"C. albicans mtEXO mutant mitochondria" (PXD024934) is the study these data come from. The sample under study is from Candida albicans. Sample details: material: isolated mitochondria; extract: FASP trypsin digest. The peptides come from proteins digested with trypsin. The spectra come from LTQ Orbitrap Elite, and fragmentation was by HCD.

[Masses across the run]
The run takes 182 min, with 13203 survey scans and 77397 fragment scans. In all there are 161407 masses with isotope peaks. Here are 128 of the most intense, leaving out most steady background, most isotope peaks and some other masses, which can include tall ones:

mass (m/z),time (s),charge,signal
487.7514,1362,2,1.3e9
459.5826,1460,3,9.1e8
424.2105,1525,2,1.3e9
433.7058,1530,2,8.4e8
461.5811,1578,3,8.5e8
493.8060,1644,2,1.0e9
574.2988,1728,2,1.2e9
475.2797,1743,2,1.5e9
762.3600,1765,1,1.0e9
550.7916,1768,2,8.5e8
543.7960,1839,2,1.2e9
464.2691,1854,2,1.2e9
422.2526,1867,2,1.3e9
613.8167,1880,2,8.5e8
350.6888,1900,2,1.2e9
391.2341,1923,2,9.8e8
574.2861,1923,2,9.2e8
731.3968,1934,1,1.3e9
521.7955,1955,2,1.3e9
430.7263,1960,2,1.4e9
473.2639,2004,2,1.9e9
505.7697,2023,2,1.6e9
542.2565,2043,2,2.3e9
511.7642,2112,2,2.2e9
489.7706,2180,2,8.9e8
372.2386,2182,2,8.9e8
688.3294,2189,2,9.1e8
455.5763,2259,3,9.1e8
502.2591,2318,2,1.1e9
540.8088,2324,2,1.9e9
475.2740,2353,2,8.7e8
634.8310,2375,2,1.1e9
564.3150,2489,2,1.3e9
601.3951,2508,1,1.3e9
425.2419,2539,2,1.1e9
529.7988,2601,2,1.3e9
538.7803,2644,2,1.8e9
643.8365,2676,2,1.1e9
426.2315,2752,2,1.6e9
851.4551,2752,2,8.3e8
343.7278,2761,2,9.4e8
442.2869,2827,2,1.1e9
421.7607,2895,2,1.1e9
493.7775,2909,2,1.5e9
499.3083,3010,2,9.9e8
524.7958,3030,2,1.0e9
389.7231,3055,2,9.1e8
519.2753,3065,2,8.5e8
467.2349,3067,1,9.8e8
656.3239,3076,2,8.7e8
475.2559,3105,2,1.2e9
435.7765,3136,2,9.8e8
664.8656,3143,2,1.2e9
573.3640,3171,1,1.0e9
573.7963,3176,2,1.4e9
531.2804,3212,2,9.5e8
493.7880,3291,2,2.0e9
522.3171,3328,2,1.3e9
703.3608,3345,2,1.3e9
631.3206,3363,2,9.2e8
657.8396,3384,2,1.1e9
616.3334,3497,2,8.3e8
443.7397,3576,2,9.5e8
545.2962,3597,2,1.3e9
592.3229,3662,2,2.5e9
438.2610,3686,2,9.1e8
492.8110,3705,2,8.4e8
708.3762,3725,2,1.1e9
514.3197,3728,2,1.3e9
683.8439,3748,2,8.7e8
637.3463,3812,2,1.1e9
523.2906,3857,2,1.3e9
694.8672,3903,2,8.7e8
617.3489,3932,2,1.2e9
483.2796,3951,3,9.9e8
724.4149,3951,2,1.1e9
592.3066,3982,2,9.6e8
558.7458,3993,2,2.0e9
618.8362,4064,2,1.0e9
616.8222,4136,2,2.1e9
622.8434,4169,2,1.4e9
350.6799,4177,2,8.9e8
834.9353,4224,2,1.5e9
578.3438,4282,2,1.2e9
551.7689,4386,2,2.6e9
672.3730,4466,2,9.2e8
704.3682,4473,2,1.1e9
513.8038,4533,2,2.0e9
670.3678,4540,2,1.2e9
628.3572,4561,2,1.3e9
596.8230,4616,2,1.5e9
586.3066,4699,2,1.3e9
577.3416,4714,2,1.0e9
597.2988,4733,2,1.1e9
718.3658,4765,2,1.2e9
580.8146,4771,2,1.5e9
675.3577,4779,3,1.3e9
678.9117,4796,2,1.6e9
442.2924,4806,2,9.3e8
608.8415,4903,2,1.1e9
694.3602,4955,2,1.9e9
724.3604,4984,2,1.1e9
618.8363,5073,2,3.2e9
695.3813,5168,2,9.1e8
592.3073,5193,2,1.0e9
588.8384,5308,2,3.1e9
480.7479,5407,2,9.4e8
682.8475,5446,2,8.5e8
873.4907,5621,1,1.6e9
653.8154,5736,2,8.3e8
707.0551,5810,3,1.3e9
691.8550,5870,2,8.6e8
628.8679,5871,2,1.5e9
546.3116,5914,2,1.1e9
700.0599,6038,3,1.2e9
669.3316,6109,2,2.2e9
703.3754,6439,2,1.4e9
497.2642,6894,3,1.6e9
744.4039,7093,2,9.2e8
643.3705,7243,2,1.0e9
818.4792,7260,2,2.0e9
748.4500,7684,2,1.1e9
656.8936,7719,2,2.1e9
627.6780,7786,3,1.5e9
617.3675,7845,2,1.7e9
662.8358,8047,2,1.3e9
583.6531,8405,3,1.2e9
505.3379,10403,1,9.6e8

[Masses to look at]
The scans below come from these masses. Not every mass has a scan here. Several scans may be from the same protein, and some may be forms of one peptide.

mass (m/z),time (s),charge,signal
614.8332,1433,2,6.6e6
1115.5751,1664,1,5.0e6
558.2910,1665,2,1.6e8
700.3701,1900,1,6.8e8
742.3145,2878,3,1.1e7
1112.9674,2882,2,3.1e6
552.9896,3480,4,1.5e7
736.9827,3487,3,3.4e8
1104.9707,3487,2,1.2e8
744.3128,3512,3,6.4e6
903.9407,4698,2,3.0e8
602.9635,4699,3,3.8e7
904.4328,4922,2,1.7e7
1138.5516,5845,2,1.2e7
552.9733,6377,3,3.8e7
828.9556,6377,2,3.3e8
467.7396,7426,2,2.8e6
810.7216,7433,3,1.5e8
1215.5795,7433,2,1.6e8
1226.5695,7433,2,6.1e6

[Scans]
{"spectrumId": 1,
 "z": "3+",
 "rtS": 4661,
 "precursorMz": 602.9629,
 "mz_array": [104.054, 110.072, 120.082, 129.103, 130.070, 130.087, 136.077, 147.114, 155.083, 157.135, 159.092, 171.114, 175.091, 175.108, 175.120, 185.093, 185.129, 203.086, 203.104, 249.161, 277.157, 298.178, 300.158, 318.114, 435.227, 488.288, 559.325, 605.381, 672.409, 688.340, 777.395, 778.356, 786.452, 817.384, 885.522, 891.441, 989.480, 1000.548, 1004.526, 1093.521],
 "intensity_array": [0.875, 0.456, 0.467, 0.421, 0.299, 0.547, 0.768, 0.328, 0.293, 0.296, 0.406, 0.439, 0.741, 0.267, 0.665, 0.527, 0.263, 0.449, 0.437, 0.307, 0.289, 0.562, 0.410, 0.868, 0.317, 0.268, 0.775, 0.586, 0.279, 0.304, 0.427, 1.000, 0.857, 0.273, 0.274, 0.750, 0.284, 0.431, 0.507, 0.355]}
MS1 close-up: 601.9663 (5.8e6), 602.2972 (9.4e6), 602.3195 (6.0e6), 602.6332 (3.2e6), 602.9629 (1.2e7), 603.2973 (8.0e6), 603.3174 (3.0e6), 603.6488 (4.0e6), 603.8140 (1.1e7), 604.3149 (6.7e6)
Match: LADYIPGPYENEQAAR (probable, 90%)
Peak assignments: 175.120 (y1); 688.340 (y6); 817.384 (y7); 185.129 (b2); 300.158 (b3); 157.135 (a2); 136.077 (Y immonium)
Likely co-fragmented peptide: MADVNIALAER, 2+, precursor 601.82. Ions: 203.086 (b2); 318.114 (b3); 488.288 (y4); 559.325 (y5); 672.409 (y6); 786.452 (y7); 885.522 (y8); 1000.548 (y9)

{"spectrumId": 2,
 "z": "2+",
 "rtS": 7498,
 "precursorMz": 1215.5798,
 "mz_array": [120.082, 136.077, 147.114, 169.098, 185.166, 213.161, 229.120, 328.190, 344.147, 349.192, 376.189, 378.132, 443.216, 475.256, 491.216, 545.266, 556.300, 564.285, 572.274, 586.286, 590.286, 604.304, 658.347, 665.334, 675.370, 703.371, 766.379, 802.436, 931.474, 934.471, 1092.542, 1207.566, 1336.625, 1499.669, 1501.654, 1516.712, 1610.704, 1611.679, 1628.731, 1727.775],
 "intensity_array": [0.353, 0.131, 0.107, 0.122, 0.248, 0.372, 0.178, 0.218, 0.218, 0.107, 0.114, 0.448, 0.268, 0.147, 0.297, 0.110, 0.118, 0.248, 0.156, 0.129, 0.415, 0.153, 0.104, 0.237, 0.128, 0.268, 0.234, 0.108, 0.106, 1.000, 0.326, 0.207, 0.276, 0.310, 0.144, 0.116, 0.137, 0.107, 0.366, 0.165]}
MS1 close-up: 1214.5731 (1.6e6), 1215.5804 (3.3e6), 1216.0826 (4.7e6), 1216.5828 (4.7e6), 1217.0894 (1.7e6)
Match: VLFDDLVEYEDGTPATTSQMAK (secure, 99%)
Peak assignments: 147.114 (y1); 349.192 (y3); 564.285 (y5); 665.334 (y6); 766.379 (y7); 934.471 (y9); 1092.542 (y11); 1207.566 (y12); 1336.625 (y13); 1499.669 (y14); 1628.731 (y15); 1727.775 (y16); 213.161 (b2); 475.256 (b4); 590.286 (b5); 703.371 (b6); 802.436 (b7); 931.474 (b8); 1610.704 (y15-H2O); 1611.679 (y15-NH3); 572.274 (b5-H2O); 185.166 (a2); 675.370 (a6); 169.098 (int. PA); 229.120 (int. DL); 328.190 (int. DLV); 344.147 (int. DDL); 376.189 (int. LFD); 378.132 (int. FDD); 443.216 (int. DDLV); 491.216 (int. LFDD); 586.286 (int. PATTSQ); 120.082 (F immonium); 136.077 (Y immonium)

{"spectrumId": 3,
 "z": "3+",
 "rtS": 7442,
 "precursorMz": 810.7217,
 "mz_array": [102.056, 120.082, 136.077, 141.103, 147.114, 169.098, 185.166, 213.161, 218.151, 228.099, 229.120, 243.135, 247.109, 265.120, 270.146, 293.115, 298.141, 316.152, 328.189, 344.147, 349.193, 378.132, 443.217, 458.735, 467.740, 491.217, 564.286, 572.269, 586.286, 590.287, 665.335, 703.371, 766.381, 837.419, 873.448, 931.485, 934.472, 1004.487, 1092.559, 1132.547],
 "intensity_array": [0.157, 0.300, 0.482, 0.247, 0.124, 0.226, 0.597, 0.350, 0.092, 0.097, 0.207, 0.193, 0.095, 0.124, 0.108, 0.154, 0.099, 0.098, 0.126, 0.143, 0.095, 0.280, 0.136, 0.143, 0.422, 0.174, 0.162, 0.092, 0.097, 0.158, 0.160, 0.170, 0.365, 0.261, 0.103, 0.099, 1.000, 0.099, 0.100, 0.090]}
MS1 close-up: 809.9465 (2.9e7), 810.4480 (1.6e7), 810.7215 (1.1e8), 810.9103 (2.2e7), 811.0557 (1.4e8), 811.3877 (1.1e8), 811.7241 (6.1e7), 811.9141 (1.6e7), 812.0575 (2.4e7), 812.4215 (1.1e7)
Same neutral mass as scan 2, in a different charge state. Shared peaks include that scan's b6, b8, y1, y3, y5, y6, y7 and y9.
Match: VLFDDLVEYEDGTPATTSQMAK (secure, 99%)
Peak assignments: 147.114 (y1); 218.151 (y2); 349.193 (y3); 564.286 (y5); 665.335 (y6); 766.381 (y7); 837.419 (y8); 934.472 (y9); 467.740 (y9^2+); 213.161 (b2); 590.287 (b5); 703.371 (b6); 931.485 (b8); 458.735 (y9-H2O^2+); 185.166 (a2); 141.103 (int. PA-CO); 169.098 (int. PA); 229.120 (int. DL); 265.120 (int. EY-CO); 270.146 (int. TPA); 293.115 (int. EY); 328.189 (int. DLV); 344.147 (int. DDL); 378.132 (int. FDD); 443.217 (int. DDLV); 491.217 (int. LFDD); 586.286 (int. PATTSQ); 102.056 (E immonium); 120.082 (F immonium); 136.077 (Y immonium)

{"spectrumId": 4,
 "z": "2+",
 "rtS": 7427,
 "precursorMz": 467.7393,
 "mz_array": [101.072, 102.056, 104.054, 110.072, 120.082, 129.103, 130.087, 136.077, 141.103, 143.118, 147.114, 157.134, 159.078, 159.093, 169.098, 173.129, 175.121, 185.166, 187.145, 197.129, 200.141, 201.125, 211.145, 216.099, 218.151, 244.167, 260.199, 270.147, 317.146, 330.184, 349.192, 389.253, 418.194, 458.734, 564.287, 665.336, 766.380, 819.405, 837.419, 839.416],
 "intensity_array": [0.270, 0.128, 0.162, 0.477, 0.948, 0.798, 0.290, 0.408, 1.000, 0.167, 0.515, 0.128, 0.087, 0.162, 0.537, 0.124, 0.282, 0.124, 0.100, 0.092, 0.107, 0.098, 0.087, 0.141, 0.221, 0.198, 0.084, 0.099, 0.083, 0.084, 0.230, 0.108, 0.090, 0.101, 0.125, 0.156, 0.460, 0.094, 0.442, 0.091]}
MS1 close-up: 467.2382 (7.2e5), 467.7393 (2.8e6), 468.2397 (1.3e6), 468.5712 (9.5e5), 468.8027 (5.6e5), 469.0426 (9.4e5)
Against scan 3, this peptide measures about 1495.68 Da lighter. Shared peaks include that scan's y1, y2, y3, y5, y6, y7 and y8.
Match: PATTSQMAK (secure, 99%)
Peak assignments: 147.114 (y1); 218.151 (y2); 349.192 (y3); 564.287 (y5); 665.336 (y6); 766.380 (y7); 837.419 (y8); 169.098 (b2); 270.147 (b3); 129.103 (y1-H2O); 130.087 (y1-NH3); 200.141 (y2-H2O); 201.125 (y2-NH3); 819.405 (y8-H2O); 141.103 (a2); 458.734 (precursor-H2O^2+); 216.099 (int. SQ); 317.146 (int. TSQ); 418.194 (int. TTSQ); 101.072 (Q immonium); 104.054 (M immonium)

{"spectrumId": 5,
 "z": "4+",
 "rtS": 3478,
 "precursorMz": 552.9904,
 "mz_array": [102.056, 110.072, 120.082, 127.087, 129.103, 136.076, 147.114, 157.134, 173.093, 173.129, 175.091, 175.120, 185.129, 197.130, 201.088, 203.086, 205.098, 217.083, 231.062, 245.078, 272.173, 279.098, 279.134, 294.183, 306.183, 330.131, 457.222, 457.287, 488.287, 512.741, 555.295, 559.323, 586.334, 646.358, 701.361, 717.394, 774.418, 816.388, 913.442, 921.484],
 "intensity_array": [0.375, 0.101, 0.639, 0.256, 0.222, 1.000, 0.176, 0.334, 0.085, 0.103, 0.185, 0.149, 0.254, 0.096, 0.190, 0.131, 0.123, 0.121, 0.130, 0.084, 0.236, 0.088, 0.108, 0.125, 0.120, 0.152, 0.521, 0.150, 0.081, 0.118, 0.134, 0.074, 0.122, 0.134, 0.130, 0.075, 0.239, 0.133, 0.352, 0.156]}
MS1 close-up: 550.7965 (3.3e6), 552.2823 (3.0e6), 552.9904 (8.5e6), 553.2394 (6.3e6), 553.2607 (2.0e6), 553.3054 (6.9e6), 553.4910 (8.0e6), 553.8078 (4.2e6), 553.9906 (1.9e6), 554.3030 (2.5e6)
Match: AMAEELEYDDEPDDEGKPR (probable, 90%)
Peak assignments: 175.120 (y1); 272.173 (y2); 457.287 (y4); 586.334 (y5); 701.361 (y6); 816.388 (y7); 913.442 (y8); 457.222 (y8^2+); 203.086 (b2); 512.741 (y9-H2O^2+); 175.091 (a2); 173.093 (int. AE-CO); 201.088 (int. AE); 217.083 (int. DE-CO); 231.062 (int. DD); 245.078 (int. DE); 279.098 (int. YD); 330.131 (int. AEE); 102.056 (E immonium); 136.076 (Y immonium)

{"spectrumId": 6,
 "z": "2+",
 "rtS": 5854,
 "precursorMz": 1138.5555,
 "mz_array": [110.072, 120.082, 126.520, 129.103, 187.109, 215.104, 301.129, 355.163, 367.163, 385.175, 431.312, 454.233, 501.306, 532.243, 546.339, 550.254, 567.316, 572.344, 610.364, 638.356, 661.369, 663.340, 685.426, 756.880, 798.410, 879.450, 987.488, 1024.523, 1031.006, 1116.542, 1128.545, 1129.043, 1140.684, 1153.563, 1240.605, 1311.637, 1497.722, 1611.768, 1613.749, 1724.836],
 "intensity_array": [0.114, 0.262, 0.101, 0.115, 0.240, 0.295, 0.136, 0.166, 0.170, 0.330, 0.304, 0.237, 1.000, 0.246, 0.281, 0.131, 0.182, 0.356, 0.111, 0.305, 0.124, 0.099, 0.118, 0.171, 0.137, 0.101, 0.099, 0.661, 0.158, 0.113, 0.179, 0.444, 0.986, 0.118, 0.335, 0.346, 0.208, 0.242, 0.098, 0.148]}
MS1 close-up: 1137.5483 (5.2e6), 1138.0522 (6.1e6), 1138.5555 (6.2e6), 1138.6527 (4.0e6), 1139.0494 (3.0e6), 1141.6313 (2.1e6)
Match: DVSTFLNWASEPEHDDRKK isolated at M+2 (secure, 99%)
Peak assignments: 431.312 (y3); 546.339 (y4); 661.369 (y5); 1024.523 (y8); 1153.563 (y9); 1240.605 (y10); 1311.637 (y11); 1497.722 (y12); 1611.768 (y13); 1724.836 (y14); 215.104 (b2); 550.254 (b5); 663.340 (b6); 1613.749 (b14); 129.103 (y1-H2O); 385.175 (b4-H2O); 532.243 (b5-H2O); 187.109 (a2); 1128.545 (precursor-H2O^2+); 1129.043 (precursor-NH3^2+); 301.129 (int. NW); 110.072 (H immonium); 120.082 (F immonium)

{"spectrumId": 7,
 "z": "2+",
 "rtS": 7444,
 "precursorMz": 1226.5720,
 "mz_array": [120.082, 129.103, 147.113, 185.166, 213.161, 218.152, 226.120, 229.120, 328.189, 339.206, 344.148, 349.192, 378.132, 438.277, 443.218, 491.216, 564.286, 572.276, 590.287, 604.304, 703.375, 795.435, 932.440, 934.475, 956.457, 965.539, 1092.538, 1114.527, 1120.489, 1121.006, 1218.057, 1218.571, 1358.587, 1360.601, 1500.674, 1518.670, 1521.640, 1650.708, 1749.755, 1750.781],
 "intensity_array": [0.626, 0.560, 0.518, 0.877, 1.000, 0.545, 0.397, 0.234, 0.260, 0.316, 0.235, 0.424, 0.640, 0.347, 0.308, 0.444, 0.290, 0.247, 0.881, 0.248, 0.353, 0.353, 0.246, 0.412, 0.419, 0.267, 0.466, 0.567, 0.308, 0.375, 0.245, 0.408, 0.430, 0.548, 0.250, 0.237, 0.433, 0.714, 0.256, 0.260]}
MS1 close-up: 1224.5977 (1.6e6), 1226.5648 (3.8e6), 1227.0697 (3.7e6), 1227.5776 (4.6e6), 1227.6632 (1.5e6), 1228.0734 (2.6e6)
Compared with scan 2, the neutral mass is about 21.98 Da heavier. Recurring here: scan 2's b2, b5, b6, y1, y3, y5, y9 and y11. Shifted by that mass: that scan's y13 to 1358.587, y14 to 1521.640, y15 to 1650.708, y16 to 1749.755.
Match: VLFDDLVEYEDGTPATTSQMAK + a sodium ion in place of a proton (+21.982 Da) (site open) (probable, 90%)
Peak assignments: 147.113 (y1); 218.152 (y2); 349.192 (y3); 564.286 (y5); 934.475 (y9); 1092.538 (y11); 1358.587 (y13); 1521.640 (y14); 1650.708 (y15); 1749.755 (y16); 1120.489 (y20^2+); 213.161 (b2); 590.287 (b5); 703.375 (b6); 1360.601 (b11); 1518.670 (b13); 129.103 (y1-H2O); 572.276 (b5-H2O); 1500.674 (b13-H2O); 185.166 (a2); 1218.057 (precursor-NH3^2+); 229.120 (int. DL); 328.189 (int. DLV); 344.148 (int. DDL); 378.132 (int. FDD); 443.218 (int. DDLV); 491.216 (int. LFDD); 120.082 (F immonium)

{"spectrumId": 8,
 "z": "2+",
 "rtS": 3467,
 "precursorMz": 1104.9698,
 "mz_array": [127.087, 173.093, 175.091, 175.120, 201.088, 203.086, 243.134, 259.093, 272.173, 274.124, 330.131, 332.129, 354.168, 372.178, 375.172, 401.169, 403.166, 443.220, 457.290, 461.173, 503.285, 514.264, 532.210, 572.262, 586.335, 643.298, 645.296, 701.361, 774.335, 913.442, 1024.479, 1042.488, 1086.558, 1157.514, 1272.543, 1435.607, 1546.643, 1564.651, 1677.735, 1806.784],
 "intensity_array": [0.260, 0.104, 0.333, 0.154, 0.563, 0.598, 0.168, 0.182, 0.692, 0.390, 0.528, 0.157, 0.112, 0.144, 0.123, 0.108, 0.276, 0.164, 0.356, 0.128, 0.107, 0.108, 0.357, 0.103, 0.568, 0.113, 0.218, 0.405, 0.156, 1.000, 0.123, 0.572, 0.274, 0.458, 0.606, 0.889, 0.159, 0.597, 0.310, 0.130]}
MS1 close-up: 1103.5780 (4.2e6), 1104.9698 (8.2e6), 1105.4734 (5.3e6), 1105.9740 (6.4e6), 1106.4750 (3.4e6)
Same neutral mass as scan 5, at another charge and at about the same time. The peaks in common include scan 5's b2, y1, y2, y4, y5, y6 and y8.
Match: AMAEELEYDDEPDDEGKPR (secure, 99%)
Peak assignments: 175.120 (y1); 272.173 (y2); 457.290 (y4); 586.335 (y5); 701.361 (y6); 913.442 (y8); 1042.488 (y9); 1157.514 (y10); 1272.543 (y11); 1435.607 (y12); 1564.651 (y13); 1677.735 (y14); 1806.784 (y15); 203.086 (b2); 274.124 (b3); 403.166 (b4); 532.210 (b5); 645.296 (b6); 774.335 (b7); 1024.479 (y9-H2O); 1546.643 (y13-H2O); 175.091 (a2); 375.172 (a4); 173.093 (int. AE-CO); 201.088 (int. AE); 243.134 (int. EL); 259.093 (int. EE); 330.131 (int. AEE); 332.129 (int. MAE); 354.168 (int. EEL-H2O); 372.178 (int. EEL); 443.220 (int. AEEL); 461.173 (int. MAEE)

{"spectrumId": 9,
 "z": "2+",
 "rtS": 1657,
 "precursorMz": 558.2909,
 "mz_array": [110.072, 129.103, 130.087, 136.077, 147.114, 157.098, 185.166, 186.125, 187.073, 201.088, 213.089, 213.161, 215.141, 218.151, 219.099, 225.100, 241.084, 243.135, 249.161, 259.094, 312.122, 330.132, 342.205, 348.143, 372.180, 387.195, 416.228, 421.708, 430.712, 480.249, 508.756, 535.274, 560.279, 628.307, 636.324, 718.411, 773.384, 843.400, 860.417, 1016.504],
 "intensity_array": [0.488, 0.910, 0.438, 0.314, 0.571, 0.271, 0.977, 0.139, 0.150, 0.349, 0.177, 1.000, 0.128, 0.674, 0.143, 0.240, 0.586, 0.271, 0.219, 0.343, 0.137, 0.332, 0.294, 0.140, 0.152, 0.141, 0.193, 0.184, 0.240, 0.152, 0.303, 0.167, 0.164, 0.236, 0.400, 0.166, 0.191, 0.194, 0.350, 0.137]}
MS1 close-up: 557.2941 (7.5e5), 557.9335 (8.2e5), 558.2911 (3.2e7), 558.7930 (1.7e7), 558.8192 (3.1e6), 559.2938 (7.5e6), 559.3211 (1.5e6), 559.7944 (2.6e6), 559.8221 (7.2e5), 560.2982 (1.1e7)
Match: VGVSHTTSEAK (secure, 99%)
Peak assignments: 147.114 (y1); 218.151 (y2); 535.274 (y5); 636.324 (y6); 773.384 (y7); 387.195 (y7^2+); 860.417 (y8); 430.712 (y8^2+); 480.249 (y9^2+); 1016.504 (y10); 508.756 (y10^2+); 157.098 (b2); 130.087 (y1-NH3); 421.708 (y8-H2O^2+); 129.103 (a2); 201.088 (int. EA); 225.100 (int. SH); 110.072 (H immonium)

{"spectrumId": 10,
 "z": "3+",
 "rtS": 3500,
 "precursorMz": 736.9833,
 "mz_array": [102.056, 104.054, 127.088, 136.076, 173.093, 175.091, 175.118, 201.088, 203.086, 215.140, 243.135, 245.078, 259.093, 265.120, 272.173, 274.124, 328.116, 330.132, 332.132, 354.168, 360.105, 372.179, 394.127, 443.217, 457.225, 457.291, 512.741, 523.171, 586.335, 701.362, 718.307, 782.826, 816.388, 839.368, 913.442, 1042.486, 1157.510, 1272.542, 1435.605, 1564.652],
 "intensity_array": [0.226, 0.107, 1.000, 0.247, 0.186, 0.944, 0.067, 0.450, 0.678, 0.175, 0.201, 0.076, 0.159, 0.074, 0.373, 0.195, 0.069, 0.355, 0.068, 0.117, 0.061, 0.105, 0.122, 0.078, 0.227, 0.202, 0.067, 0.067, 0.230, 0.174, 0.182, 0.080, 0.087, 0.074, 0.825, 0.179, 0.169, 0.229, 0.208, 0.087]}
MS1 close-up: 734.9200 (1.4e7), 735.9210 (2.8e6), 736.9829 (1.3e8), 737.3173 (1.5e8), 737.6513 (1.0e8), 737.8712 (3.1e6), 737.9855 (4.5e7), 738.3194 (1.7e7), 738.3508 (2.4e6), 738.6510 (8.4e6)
Same neutral mass as scan 8, in a different charge state. Recurring here: that scan's y5, y6, y8, y9, y10, y11, y12 and y13.
Match: AMAEELEYDDEPDDEGKPR (secure, 99%)
Peak assignments: 175.118 (y1); 272.173 (y2); 457.291 (y4); 586.335 (y5); 701.362 (y6); 816.388 (y7); 913.442 (y8); 457.225 (y8^2+); 1042.486 (y9); 1157.510 (y10); 1272.542 (y11); 1435.605 (y12); 718.307 (y12^2+); 1564.652 (y13); 782.826 (y13^2+); 839.368 (y14^2+); 203.086 (b2); 274.124 (b3); 512.741 (y9-H2O^2+); 175.091 (a2); 173.093 (int. AE-CO); 201.088 (int. AE); 215.140 (int. EL-CO); 243.135 (int. EL); 245.078 (int. DE); 259.093 (int. EE); 328.116 (int. PDD); 330.132 (int. AEE); 332.132 (int. MAE); 354.168 (int. EEL-H2O); 360.105 (int. DDE); 372.179 (int. EEL); 394.127 (int. YDD); 443.217 (int. AEEL); 523.171 (int. EYDD); 102.056 (E immonium); 104.054 (M immonium); 136.076 (Y immonium)

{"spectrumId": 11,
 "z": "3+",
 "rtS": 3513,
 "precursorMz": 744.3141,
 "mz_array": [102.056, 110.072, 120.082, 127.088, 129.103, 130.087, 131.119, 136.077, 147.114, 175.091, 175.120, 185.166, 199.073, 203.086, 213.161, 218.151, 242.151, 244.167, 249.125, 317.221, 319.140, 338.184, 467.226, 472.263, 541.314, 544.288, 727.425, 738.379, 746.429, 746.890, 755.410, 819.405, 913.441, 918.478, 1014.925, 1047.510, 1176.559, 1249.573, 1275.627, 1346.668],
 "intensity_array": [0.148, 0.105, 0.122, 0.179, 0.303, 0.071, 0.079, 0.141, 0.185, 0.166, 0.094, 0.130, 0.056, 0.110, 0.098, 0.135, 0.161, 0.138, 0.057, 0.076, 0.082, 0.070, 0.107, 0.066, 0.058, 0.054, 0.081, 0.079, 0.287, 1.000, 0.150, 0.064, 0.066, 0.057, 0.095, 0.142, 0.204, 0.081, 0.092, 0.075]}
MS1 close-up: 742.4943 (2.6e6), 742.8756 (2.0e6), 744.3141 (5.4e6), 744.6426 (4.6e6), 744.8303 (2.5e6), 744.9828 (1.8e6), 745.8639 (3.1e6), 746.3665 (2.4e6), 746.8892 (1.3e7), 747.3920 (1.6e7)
Match: none found

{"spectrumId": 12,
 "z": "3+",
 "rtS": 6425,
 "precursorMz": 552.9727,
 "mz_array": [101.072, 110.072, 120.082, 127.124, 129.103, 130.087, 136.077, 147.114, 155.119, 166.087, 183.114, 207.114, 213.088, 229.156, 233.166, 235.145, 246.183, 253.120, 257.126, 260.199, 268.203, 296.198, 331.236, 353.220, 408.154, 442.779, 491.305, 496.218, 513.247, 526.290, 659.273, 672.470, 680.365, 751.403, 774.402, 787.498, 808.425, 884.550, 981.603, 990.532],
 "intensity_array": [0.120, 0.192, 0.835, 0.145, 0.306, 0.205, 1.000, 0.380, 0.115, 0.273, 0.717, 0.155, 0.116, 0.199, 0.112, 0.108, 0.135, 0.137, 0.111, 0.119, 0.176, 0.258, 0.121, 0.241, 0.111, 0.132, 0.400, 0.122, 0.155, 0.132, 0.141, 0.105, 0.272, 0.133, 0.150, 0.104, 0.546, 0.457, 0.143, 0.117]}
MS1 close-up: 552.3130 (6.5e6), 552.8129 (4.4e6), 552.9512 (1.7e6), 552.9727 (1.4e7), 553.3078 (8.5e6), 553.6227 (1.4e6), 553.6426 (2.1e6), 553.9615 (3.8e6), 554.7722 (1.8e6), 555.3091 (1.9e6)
Match: AANQGAYPPDLSLIVK (secure, 99%)
Peak assignments: 147.114 (y1); 246.183 (y2); 672.470 (y6); 787.498 (y7); 884.550 (y8); 442.779 (y8^2+); 981.603 (y9); 491.305 (y9^2+); 257.126 (b3); 513.247 (b6); 129.103 (y1-H2O); 130.087 (y1-NH3); 229.156 (y2-NH3); 496.218 (b6-NH3); 526.290 (int. PDLSL); 101.072 (Q immonium); 136.077 (Y immonium)

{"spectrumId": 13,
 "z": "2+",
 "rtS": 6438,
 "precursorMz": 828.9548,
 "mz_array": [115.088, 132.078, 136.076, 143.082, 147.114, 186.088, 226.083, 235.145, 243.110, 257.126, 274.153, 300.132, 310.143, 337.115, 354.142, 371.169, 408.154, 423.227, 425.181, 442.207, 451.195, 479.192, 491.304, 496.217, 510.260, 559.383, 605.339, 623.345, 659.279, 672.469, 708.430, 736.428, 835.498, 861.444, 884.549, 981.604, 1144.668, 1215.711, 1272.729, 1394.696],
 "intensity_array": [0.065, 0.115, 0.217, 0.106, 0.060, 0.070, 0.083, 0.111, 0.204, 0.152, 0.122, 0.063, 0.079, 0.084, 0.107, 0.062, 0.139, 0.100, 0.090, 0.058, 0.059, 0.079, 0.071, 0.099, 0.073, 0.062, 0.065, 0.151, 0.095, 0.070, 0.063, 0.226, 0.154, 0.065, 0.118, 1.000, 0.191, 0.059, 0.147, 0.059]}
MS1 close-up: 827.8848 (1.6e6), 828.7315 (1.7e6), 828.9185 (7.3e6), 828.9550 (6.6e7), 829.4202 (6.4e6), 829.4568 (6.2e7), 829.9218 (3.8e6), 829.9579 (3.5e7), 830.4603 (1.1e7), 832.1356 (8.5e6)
The same neutral mass as scan 12, at another charge and at about the same time. Recurring here: scan 12's b3, y1, y6, y8, y9 and y9^2+.
Match: AANQGAYPPDLSLIVK (secure, 99%)
Peak assignments: 147.114 (y1); 559.383 (y5); 672.469 (y6); 884.549 (y8); 981.604 (y9); 491.304 (y9^2+); 1144.668 (y10); 1215.711 (y11); 1272.729 (y12); 143.082 (b2); 257.126 (b3); 442.207 (b5); 425.181 (b5-NH3); 496.217 (b6-NH3); 659.279 (b7-NH3); 1394.696 (b14-NH3); 115.088 (a2); 186.088 (int. AN); 243.110 (int. NQ); 300.132 (int. NQG); 310.143 (int. PPD); 371.169 (int. ANQG); 423.227 (int. PPDL); 510.260 (int. PPDLS); 623.345 (int. PPDLSL); 136.076 (Y immonium)

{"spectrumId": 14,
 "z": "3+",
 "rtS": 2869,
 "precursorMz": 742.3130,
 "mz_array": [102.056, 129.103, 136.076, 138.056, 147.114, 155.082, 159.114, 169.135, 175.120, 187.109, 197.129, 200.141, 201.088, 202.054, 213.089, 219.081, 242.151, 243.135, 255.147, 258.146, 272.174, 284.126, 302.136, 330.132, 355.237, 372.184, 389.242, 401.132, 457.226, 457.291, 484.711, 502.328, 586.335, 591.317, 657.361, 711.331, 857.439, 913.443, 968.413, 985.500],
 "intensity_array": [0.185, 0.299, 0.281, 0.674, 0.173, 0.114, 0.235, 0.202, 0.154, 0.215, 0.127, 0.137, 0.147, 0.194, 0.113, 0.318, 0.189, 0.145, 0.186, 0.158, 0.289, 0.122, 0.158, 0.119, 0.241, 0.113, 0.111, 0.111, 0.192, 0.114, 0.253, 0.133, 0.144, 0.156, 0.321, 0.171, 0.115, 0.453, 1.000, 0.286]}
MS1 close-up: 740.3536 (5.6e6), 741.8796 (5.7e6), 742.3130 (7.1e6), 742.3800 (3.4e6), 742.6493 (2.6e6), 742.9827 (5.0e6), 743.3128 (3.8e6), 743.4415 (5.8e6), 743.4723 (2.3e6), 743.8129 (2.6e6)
Compared with scan 5, the neutral mass is about 15.98 Da heavier. The peaks in common include scan 5's y1, y2, y4, y5, y8 and y8^2+.
Match: AM(+15.99)AEELEYDDEPDDEGKPR (probable, 90%)
Peak assignments: 175.120 (y1); 272.174 (y2); 457.291 (y4); 586.335 (y5); 913.443 (y8); 457.226 (y8^2+); 968.413 (y16^2+); 219.081 (b2); 255.147 (y2-NH3); 155.082 (b2-CH4SO); 330.132 (int. AEE); 102.056 (E immonium); 136.076 (Y immonium)

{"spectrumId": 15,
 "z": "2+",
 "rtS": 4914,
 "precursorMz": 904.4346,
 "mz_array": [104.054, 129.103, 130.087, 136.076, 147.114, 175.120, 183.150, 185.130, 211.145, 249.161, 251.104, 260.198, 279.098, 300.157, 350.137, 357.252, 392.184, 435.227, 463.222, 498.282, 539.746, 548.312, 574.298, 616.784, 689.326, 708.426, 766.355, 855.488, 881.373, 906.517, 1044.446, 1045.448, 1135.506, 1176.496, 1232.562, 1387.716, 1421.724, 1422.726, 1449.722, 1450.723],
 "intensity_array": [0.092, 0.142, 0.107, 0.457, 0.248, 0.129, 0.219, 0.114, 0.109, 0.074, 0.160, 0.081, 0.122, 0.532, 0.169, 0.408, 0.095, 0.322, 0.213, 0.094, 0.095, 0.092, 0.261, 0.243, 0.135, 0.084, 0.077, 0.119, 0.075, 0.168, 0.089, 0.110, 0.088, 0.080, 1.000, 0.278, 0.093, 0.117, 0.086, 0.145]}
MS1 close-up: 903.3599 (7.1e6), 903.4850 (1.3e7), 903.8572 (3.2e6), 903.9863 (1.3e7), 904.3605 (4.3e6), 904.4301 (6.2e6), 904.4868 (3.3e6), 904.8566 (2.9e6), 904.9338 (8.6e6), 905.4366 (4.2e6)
Relative to scan 1, the neutral mass is about 0.99 Da heavier. Shared peaks include that scan's b2, b3 and y1. Shifted by that mass: scan 1's y6 to 689.326.
Match: LADYIPGPYEN(+0.98)EQAAR (secure, 98%)
Peak assignments: 175.120 (y1); 574.298 (y5); 689.326 (y6); 539.746 (y9^2+); 1135.506 (y10); 1232.562 (y11); 616.784 (y11^2+); 185.130 (b2); 300.157 (b3); 463.222 (b4); 435.227 (a4); 183.150 (int. IP-CO); 211.145 (int. IP); 251.104 (int. DY-CO); 279.098 (int. DY); 350.137 (int. ADY); 392.184 (int. DYI); 136.076 (Y immonium)

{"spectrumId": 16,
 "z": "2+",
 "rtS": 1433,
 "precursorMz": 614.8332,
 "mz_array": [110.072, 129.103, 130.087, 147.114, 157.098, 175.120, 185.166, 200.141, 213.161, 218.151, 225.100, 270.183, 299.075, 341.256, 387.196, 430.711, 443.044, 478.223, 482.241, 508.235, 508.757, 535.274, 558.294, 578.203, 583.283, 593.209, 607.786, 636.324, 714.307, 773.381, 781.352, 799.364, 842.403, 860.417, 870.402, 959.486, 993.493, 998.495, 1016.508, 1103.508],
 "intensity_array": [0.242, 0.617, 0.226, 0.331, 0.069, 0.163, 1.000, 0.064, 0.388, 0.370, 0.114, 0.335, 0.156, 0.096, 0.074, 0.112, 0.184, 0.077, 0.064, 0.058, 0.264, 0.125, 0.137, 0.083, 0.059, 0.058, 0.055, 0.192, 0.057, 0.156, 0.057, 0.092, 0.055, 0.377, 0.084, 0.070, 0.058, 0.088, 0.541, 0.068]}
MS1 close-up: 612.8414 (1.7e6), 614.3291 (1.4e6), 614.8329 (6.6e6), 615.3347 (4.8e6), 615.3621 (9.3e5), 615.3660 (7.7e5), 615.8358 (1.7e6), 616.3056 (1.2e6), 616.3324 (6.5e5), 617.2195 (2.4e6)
Against scan 9, the neutral mass is about 113.08 Da heavier. The peaks in common include scan 9's y5, y6, y7, y7^2+, y8, y8^2+, y10 and y10^2+. Shifted by that mass: that scan's b2 to 270.183 (b3 here).
Match: LVGVSHTTSEAK (secure, 99%)
Peak assignments: 147.114 (y1); 218.151 (y2); 535.274 (y5); 636.324 (y6); 773.381 (y7); 387.196 (y7^2+); 860.417 (y8); 430.711 (y8^2+); 959.486 (y9); 1016.508 (y10); 508.757 (y10^2+); 558.294 (y11^2+); 213.161 (b2); 270.183 (b3); 129.103 (y1-H2O); 130.087 (y1-NH3); 200.141 (y2-H2O); 842.403 (y8-H2O); 998.495 (y10-H2O); 185.166 (a2); 157.098 (int. VG); 225.100 (int. SH); 110.072 (H immonium)

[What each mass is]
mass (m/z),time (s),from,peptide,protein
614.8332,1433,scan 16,LVGVSHTTSEAK,CYT1
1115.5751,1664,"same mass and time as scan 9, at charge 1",VGVSHTTSEAK,CYT1
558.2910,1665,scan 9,VGVSHTTSEAK,CYT1
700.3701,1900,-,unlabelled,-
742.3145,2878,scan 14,AM(+15.99)AEELEYDDEPDDEGKPR,CYT1
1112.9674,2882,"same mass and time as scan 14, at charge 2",AM(+15.99)AEELEYDDEPDDEGKPR,CYT1
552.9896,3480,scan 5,AMAEELEYDDEPDDEGKPR,CYT1
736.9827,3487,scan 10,AMAEELEYDDEPDDEGKPR,CYT1
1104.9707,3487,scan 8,AMAEELEYDDEPDDEGKPR,CYT1
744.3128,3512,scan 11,unlabelled,-
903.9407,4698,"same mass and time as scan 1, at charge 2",LADYIPGPYENEQAAR,CYT1
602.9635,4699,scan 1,LADYIPGPYENEQAAR,CYT1
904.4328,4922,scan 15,LADYIPGPYEN(+0.98)EQAAR,CYT1
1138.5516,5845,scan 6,DVSTFLNWASEPEHDDRKK isolated at M+2,CYT1
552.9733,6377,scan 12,AANQGAYPPDLSLIVK,CYT1
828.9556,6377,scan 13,AANQGAYPPDLSLIVK,CYT1
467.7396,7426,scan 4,PATTSQMAK,CYT1
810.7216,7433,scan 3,VLFDDLVEYEDGTPATTSQMAK,CYT1
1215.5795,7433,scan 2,VLFDDLVEYEDGTPATTSQMAK,CYT1
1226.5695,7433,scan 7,"VLFDDLVEYEDGTPATTSQMAK plus a sodium ion in place of a proton (+21.982 Da), site not determined",CYT1

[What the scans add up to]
- Scans 1, 2, 3, 4, 5, 6, 7, 8, 9, 10, 12, 13, 14, 15 and 16: 8 peptides of Cytochrome b-c1 complex catalytic subunit, mitochondrial (CYT1, A0A1D8PHA3). These scans cover residues 96-126, 132-163 and 209-249 of its 288 residues.